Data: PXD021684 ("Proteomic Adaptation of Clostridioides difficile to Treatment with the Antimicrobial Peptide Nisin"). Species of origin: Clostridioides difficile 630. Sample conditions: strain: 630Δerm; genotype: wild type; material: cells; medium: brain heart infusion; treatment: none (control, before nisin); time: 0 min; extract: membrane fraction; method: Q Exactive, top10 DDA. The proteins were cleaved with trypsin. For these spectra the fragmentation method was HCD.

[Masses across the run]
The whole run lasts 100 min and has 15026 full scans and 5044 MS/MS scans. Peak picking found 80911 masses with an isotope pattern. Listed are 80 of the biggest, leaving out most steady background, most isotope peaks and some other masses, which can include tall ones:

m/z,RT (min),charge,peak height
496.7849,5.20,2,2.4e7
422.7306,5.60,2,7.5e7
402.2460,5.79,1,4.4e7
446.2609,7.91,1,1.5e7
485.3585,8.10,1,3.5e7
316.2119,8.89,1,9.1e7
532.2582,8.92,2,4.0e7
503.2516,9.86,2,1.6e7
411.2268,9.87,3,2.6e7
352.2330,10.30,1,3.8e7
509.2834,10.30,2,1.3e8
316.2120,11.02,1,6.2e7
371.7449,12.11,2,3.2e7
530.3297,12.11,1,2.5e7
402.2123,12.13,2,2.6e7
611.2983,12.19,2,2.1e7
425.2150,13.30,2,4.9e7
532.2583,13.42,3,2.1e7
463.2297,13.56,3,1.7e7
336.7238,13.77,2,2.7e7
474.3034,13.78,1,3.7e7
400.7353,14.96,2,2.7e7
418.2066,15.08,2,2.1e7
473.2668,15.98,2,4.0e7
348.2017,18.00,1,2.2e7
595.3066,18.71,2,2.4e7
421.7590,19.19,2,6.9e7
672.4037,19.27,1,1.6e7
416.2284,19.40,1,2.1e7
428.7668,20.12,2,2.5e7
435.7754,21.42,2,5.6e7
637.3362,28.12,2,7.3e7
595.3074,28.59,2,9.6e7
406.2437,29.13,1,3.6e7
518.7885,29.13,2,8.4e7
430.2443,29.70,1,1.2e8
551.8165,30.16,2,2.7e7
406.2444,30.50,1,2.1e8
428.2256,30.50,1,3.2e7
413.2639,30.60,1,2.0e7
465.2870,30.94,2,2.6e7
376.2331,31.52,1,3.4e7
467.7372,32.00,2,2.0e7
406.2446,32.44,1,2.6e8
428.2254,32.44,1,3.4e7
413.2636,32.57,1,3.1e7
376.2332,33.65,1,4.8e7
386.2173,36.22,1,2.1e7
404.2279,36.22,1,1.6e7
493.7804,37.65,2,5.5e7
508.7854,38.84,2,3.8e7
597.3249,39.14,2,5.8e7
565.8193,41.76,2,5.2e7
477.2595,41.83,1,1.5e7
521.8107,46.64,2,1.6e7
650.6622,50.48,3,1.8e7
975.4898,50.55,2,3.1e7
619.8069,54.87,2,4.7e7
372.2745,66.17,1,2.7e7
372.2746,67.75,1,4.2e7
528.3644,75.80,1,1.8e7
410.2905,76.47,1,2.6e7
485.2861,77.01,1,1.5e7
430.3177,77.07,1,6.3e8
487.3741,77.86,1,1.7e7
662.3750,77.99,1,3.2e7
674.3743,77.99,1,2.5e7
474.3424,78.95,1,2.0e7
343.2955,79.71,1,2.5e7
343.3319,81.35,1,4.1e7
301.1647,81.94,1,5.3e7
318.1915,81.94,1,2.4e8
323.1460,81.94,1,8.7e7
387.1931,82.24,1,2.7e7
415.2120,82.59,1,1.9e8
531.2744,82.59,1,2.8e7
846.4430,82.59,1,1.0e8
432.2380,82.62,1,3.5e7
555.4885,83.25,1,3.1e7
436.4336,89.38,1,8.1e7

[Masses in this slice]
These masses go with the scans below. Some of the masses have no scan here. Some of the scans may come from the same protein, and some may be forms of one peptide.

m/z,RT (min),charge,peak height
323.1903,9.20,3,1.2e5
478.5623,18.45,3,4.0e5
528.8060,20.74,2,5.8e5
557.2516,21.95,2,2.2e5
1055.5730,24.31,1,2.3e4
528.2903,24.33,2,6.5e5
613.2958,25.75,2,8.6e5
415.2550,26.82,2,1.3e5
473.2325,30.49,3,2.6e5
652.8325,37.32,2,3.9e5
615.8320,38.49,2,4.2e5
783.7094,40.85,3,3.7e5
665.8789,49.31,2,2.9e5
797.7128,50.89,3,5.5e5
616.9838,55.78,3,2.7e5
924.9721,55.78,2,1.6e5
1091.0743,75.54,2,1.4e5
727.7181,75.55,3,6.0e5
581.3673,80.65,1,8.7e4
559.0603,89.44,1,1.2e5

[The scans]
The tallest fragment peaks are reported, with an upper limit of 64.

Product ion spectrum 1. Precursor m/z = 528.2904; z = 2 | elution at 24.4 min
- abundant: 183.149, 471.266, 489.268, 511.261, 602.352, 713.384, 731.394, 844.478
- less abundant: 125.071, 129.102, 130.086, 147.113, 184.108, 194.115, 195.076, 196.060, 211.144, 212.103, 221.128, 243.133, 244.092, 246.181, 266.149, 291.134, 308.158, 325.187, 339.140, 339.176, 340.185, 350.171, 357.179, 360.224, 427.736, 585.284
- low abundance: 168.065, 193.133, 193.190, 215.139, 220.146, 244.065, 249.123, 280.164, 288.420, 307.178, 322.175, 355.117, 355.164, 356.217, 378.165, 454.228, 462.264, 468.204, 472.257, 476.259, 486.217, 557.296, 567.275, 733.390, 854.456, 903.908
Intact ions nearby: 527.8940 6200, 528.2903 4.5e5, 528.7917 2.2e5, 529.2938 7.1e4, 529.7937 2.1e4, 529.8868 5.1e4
Peptide call: NPIELENVK
Certainty: 0.99
Identified fragments: y1 147.113 | y2 246.181 | y3 360.224 | y4 489.268 | y5 602.352 | y6 731.394 | y7 844.478 | y8 2+ 471.266 | b2 212.103 | b3 325.187 | b4 454.228 | y1-H2O 129.102 | y1-NH3 130.086 | y6-H2O 713.384 | y8-H2O 2+ 462.264 | b2-NH3 195.076 | b3-H2O 307.178 | b3-NH3 308.158 | a2 184.108 | int. PI-CO 183.149 | int. PI 211.144 | int. IE-CO 215.139 | int. IE 243.133 | int. EN 244.092 | int. PIE-H2O 322.175 | int. PIE 340.185 | int. IEL 356.217 | int. LEN 357.179 | int. ELEN 486.217

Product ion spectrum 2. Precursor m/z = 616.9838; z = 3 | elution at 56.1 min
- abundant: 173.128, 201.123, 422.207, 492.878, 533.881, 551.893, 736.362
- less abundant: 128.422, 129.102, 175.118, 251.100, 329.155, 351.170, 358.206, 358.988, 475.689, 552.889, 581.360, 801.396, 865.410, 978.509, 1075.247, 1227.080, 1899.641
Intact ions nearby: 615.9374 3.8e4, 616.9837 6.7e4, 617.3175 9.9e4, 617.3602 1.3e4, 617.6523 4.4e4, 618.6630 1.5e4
Peptide call: VTIGDVNATLENSIAGM(+15.99)K
Certainty: 0.90
Identified fragments: y3 351.170 | y4 422.207 | y7 736.362 | y8 865.410 | b2 201.123 | y1-H2O 129.102 | y4-CH4SO 358.206 | a2 173.128

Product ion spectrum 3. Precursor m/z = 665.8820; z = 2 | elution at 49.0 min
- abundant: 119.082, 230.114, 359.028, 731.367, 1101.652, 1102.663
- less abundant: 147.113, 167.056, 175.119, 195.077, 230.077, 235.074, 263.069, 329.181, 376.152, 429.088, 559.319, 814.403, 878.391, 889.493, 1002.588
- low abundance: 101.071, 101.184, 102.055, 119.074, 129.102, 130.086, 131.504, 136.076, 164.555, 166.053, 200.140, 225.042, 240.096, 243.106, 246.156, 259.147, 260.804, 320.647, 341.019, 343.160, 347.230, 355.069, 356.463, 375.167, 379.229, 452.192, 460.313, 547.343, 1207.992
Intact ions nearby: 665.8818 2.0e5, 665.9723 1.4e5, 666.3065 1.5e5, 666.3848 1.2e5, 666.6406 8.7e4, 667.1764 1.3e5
Peptide call: TQVLDNLSLSIK
Certainty: 0.99
Identified fragments: y1 147.113 | y3 347.230 | y4 460.313 | y5 547.343 | y8 889.493 | y9 1002.588 | y10 1101.652 | b2 230.114 | b3 329.181 | y1-H2O 129.102 | y1-NH3 130.086 | y7-NH3 2+ 379.229 | int. LDN 343.160 | imm(Q) 101.071 | y10 isotope 1102.663

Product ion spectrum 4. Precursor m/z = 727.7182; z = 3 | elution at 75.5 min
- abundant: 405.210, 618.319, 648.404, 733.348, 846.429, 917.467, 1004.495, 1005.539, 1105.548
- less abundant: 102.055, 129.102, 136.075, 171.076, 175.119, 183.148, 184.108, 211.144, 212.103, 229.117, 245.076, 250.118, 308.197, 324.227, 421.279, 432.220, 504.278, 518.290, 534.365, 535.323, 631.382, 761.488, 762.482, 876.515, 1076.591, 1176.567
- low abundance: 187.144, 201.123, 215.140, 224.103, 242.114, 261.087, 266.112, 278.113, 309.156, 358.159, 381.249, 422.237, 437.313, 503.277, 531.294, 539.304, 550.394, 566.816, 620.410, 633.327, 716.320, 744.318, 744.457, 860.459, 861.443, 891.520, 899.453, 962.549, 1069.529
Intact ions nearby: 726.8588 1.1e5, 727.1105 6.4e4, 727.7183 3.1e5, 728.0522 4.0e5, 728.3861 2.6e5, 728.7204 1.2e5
Peptide call: NPPIIILDEATSALDNVTER
Certainty: 0.99
Identified fragments: y1 175.119 | y3 405.210 | y4 504.278 | y5 618.319 | y6 733.348 | y7 846.429 | y8 917.467 | y9 1004.495 | y10 1105.548 | y11 1176.567 | b2 212.103 | b3 309.156 | b4 422.237 | b5 535.323 | b6 648.404 | b7 761.488 | b8 876.515 | b10 1076.591 | y6-NH3 716.320 | y8-H2O 899.453 | b5-NH3 518.290 | b6-NH3 631.382 | b7-NH3 744.457 | a2 184.108 | a6 620.410 | int. PI-CO 183.148 | int. VT 201.123 | int. PI 211.144 | int. LD 229.117 | int. DE 245.076 | int. PPI 308.197 | int. PII 324.227 | int. LDE 358.159 | int. PPII 421.279 | int. PIII 437.313 | int. PPIII 534.365 | int. PIIIL 550.394 | imm(E) 102.055

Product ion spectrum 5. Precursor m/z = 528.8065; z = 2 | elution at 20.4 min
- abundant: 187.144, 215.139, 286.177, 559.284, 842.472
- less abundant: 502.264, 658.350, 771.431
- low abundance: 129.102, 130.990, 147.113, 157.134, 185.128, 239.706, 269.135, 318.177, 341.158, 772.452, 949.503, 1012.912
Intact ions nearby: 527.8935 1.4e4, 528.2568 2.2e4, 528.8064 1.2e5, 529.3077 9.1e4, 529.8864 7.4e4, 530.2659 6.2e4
Peptide call: TIALVGPSGGGK
Certainty: 0.99
Identified fragments: y1 147.113 | y4 318.177 | y6 502.264 | y7 559.284 | y8 658.350 | y9 771.431 | y10 842.472 | b2 215.139 | b3 286.177 | y1-H2O 129.102 | a2 187.144 | int. IA-CO 157.134 | int. IA 185.128

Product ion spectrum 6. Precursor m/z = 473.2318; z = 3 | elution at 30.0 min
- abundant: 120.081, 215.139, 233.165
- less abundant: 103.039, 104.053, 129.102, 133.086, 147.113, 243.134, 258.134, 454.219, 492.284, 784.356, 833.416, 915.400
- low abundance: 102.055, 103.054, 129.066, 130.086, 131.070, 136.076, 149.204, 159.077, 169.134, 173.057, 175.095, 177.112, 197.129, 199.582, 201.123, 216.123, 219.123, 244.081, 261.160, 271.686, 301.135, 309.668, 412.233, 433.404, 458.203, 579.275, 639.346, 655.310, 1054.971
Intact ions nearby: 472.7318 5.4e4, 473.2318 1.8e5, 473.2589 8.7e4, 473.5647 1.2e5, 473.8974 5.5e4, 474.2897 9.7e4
Peptide call: FIEIMEQDHQK
Certainty: 0.99
Identified fragments: y1 147.113 | y3 412.233 | y5 655.310 | y6 784.356 | y7 915.400 | y7 2+ 458.203 | y9 2+ 579.275 | b2 261.160 | y1-H2O 129.102 | y1-NH3 130.086 | a2 233.165 | int. IE-CO 215.139 | int. IE 243.134 | imm(E) 102.055 | imm(M) 104.053 | imm(F) 120.081

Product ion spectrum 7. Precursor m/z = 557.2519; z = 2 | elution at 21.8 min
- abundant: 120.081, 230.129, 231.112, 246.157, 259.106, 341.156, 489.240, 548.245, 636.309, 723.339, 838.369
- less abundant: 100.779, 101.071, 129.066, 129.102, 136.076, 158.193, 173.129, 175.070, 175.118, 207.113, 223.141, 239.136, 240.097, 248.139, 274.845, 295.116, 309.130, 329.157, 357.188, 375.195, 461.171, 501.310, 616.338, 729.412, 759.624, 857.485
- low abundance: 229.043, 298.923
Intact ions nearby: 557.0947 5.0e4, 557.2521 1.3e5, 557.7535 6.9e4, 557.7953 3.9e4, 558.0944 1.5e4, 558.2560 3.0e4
Peptide call: QFDSFNEAR
Certainty: 0.99
Identified fragments: y1 175.118 | y2 246.157 | y3 375.195 | y4 489.240 | y5 636.309 | y6 723.339 | y7 838.369 | y3-H2O 357.188 | b2-NH3 259.106 | b4-NH3 461.171 | a1 101.071 | a2 248.139 | p-H2O 2+ 548.245 | imm(F) 120.081

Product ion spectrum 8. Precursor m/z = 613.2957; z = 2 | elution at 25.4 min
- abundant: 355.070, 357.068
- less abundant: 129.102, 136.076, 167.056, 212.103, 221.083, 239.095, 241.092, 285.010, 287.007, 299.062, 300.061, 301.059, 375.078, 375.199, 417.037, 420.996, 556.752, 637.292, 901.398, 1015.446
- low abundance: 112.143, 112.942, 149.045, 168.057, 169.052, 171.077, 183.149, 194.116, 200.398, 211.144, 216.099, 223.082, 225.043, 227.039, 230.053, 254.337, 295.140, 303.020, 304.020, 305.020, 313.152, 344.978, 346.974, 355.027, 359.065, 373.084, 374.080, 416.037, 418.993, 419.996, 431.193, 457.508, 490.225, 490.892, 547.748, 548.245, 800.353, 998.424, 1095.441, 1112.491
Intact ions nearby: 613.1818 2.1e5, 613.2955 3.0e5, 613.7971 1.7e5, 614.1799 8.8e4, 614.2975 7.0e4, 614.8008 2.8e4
Peptide call: LPNTYFDNNK
Certainty: 0.99
Identified fragments: y3 375.199 | y4 490.225 | y5 637.292 | y6 800.353 | y7 901.398 | y8 1015.446 | y9 1112.491 | y9 2+ 556.752 | b2 211.144 | y1-H2O 129.102 | y8-NH3 998.424 | y9-H2O 2+ 547.748 | y9-NH3 2+ 548.245 | a2 183.149 | imm(Y) 136.076

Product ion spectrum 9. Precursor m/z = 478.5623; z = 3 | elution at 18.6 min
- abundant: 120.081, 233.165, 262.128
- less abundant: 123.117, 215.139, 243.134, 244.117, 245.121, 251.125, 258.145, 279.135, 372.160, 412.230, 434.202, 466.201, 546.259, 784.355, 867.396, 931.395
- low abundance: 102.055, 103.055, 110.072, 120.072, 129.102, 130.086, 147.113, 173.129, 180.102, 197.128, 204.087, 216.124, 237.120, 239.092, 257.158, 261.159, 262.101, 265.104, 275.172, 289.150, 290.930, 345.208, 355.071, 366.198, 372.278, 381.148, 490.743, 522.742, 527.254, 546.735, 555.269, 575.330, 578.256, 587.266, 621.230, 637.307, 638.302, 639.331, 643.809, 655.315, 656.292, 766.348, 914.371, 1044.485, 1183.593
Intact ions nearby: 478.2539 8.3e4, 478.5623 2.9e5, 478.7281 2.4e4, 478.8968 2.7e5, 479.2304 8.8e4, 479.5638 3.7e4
Relative to scan 6, the neutral mass is about 15.99 Da heavier. The peaks in common include scan 6's b2, y1, y3, y5 and y6. Moved by the same mass, divided by the ion's charge: that scan's y7 to 931.395, y7 2+ to 466.201, y9 2+ to 587.266.
Peptide call: FIEIM(+15.99)EQDHQK
Certainty: 0.99
Identified fragments: y1 147.113 | y2 275.172 | y3 412.230 | y4 527.254 | y5 655.315 | y6 784.355 | y7 931.395 | y7 2+ 466.201 | y8 1044.485 | y8 2+ 522.742 | y9 2+ 587.266 | y10 2+ 643.809 | b2 261.159 | y1-H2O 129.102 | y1-NH3 130.086 | y2-H2O 257.158 | y2-NH3 258.145 | y5-H2O 637.307 | y6-H2O 766.348 | y7-CH4SO 867.396 | y7-NH3 914.371 | y7-CH4SO 2+ 434.202 | y8-CH4SO 2+ 490.743 | y9-CH4SO 2+ 555.269 | y9-H2O 2+ 578.256 | a2 233.165 | int. IE-CO 215.139 | int. IE 243.134 | imm(E) 102.055 | imm(H) 110.072 | imm(F) 120.081

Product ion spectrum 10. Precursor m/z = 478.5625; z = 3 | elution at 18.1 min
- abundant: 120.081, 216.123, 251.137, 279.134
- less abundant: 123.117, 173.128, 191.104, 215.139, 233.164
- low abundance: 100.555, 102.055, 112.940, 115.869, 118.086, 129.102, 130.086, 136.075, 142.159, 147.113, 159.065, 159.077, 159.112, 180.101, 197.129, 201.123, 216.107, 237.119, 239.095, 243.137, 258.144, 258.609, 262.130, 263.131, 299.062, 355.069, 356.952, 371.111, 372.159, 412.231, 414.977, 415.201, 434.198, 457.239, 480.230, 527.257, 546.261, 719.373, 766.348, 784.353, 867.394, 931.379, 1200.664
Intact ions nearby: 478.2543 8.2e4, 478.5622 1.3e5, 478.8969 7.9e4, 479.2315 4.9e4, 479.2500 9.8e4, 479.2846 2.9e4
The same precursor as scan 9. The peaks in common include that scan's y1, y3, y4, y6 and y7.
Peptide call: FIEIM(+15.99)EQDHQK
Certainty: 0.99
Identified fragments: y1 147.113 | y3 412.231 | y4 527.257 | y6 784.353 | y7 931.379 | y1-H2O 129.102 | y1-NH3 130.086 | y2-NH3 258.144 | y6-H2O 766.348 | y7-CH4SO 867.394 | a2 233.164 | imm(E) 102.055 | imm(F) 120.081

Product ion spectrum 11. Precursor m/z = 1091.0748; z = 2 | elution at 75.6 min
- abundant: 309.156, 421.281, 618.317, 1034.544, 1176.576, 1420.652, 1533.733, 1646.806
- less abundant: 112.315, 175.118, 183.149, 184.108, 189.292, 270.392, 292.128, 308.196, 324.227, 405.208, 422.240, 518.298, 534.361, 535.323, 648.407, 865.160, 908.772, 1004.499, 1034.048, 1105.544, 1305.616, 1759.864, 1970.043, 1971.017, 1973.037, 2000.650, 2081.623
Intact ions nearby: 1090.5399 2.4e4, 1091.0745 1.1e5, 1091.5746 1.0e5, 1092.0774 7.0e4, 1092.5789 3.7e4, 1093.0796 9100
Same neutral mass as scan 4, in a different charge state and at about the same time. The peaks in common include scan 4's b5, b6, y1, y3, y5, y9, y10 and y11.
Peptide call: NPPIIILDEATSALDNVTER
Certainty: 0.99
Identified fragments: y1 175.118 | y3 405.208 | y5 618.317 | y9 1004.499 | y10 1105.544 | y11 1176.576 | y12 1305.616 | y13 1420.652 | y14 1533.733 | y15 1646.806 | y18 1970.043 | y19 2+ 1034.048 | b3 309.156 | b4 422.240 | b5 535.323 | b6 648.407 | b3-NH3 292.128 | b5-NH3 518.298 | a2 184.108 | int. PPI 308.196 | int. PII 324.227 | int. PPII 421.281 | int. PPIII 534.361

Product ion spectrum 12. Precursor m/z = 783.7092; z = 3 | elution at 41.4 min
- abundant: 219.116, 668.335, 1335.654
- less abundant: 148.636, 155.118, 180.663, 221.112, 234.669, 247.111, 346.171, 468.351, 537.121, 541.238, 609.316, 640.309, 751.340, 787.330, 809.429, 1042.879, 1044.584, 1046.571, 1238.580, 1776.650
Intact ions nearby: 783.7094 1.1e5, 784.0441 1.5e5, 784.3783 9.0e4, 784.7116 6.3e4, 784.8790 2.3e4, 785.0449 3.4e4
Peptide call: M(+15.99)VPNTNNVQPGGNNSSLSFLDK
Certainty: 0.90
Identified fragments: y5 609.316 | y7 809.429 | y12 1238.580 | y13 1335.654 | y13 2+ 668.335 | b2 247.111 | b7 787.330 | b5-H2O 541.238 | a2 219.116

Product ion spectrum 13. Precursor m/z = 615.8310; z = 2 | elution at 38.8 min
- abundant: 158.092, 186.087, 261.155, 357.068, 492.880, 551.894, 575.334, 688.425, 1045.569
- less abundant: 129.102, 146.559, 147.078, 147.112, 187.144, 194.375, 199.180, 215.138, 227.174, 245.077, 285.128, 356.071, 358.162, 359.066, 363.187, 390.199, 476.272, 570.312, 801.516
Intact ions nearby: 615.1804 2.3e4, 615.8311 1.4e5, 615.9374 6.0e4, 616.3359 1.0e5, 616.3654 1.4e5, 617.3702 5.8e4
Peptide call: NADEIIVLTDK
Certainty: 0.99
Identified fragments: y1 147.112 | y3 363.187 | y4 476.272 | y5 575.334 | y6 688.425 | y7 801.516 | y9 1045.569 | b2 186.087 | y1-H2O 129.102 | a2 158.092 | int. LT-CO 187.144 | int. II-CO 199.180 | int. LT 215.138 | int. II 227.174 | int. DE 245.077 | int. DEI 358.162

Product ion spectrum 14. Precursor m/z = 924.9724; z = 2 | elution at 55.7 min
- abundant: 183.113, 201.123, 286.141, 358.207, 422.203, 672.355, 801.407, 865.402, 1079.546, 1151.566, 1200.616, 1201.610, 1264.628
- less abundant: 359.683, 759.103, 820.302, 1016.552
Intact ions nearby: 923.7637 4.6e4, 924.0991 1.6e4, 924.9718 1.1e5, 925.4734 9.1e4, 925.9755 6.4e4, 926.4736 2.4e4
Same neutral mass as scan 2, in a different charge state and at about the same time. Recurring here: scan 2's b2, y4 and y8.
Peptide call: VTIGDVNATLENSIAGM(+15.99)K
Certainty: 0.90
Identified fragments: y4 422.203 | y8 865.402 | y10 1079.546 | y12 1264.628 | b2 201.123 | y4-CH4SO 358.207 | y8-CH4SO 801.407 | y12-CH4SO 1200.616 | b2-H2O 183.113 | int. IGD 286.141 | y12-CH4SO isotope 1201.610

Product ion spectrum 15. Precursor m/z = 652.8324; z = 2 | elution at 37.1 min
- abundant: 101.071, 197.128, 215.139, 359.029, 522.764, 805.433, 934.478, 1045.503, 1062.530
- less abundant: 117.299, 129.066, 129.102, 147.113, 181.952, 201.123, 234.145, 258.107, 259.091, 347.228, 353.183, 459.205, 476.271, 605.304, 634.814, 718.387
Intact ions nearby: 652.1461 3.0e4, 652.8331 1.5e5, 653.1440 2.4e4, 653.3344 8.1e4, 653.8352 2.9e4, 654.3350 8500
Peptide call: EIQESLEELSK
Certainty: 0.99
Identified fragments: y1 147.113 | y2 234.145 | y3 347.228 | y4 476.271 | y5 605.304 | y6 718.387 | y7 805.433 | y8 934.478 | y9 1062.530 | y1-H2O 129.102 | y9-NH3 1045.503 | y9-H2O 2+ 522.764 | b3-H2O 353.183 | a2 215.139 | int. SL 201.123 | int. QE 258.107 | int. EE 259.091 | int. ESLE 459.205 | imm(Q) 101.071

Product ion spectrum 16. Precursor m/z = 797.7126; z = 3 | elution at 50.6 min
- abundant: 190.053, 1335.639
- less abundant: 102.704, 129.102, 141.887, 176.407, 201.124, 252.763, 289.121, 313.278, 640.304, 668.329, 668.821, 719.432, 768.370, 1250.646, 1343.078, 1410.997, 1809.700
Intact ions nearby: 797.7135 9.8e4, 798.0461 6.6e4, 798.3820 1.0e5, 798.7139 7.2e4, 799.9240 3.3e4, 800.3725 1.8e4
Against scan 12, the neutral mass is about 42.01 Da heavier. Shared peaks include that scan's y13 and y13 2+. Shifted by that mass: scan 12's b2 to 289.121.
Peptide call: (+42.01)-M(+15.99)VPNTNNVQPGGNNSSLSFLDK
Certainty: 0.60
Identified fragments: y13 1335.639 | y13 2+ 668.329 | b1 190.053 | b2 289.121 | y1-H2O 129.102 | int. SL 201.124 | int. PNTNNV 640.304

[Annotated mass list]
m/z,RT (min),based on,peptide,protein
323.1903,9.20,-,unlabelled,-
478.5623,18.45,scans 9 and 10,FIEIM(+15.99)EQDHQK,"ABC-type transport system, multidrug-family ATP-binding/permease protein (Q18AT8)"
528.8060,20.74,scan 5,TIALVGPSGGGK,"ABC-type transport system, multidrug-family ATP-binding/permease protein (Q18AT8)"
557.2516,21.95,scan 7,QFDSFNEAR,2-hydroxyacyl-CoA dehydratase (Q186V7)
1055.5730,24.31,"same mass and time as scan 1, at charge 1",NPIELENVK,"ABC-type transport system, multidrug-family ATP-binding/permease protein (Q18AT8)"
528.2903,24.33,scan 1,NPIELENVK,"ABC-type transport system, multidrug-family ATP-binding/permease protein (Q18AT8)"
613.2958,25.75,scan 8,LPNTYFDNNK,"ABC-type transport system, multidrug-family ATP-binding/permease protein (Q18AT8)"
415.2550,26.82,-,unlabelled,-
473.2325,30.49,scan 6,FIEIMEQDHQK,"ABC-type transport system, multidrug-family ATP-binding/permease protein (Q18AT8)"
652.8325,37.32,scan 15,EIQESLEELSK,"ABC-type transport system, multidrug-family ATP-binding/permease protein (Q18AT8)"
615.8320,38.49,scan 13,NADEIIVLTDK,"ABC-type transport system, multidrug-family ATP-binding/permease protein (Q18AT8)"
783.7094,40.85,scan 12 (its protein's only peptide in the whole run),M(+15.99)VPNTNNVQPGGNNSSLSFLDK,Permease (Q183D7) (rests on one peptide)
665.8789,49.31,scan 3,TQVLDNLSLSIK,"ABC-type transport system, multidrug-family ATP-binding/permease protein (Q18AT8)"
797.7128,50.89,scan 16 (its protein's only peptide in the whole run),(+42.01)-M(+15.99)VPNTNNVQPGGNNSSLSFLDK (uncertain),"Permease (Q183D7), if the peptide is right (rests on one peptide)"
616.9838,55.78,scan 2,VTIGDVNATLENSIAGM(+15.99)K,"ABC-type transport system, multidrug-family ATP-binding/permease protein (Q18AT8)"
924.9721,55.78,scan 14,VTIGDVNATLENSIAGM(+15.99)K,"ABC-type transport system, multidrug-family ATP-binding/permease protein (Q18AT8)"
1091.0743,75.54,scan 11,NPPIIILDEATSALDNVTER,"ABC-type transport system, multidrug-family ATP-binding/permease protein (Q18AT8)"
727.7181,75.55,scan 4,NPPIIILDEATSALDNVTER,"ABC-type transport system, multidrug-family ATP-binding/permease protein (Q18AT8)"
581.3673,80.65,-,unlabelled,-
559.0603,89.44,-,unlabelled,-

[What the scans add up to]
- Scans 1, 2, 3, 4, 5, 6, 8, 9, 10, 11, 13, 14 and 15: 9 peptides of ABC-type transport system, multidrug-family ATP-binding/permease protein (CD630_10840, Q18AT8). These scans cover residues 100-109, 187-204, 307-317, 321-329, 345-356, 360-371, 486-516 and 532-542 of its 566 residues.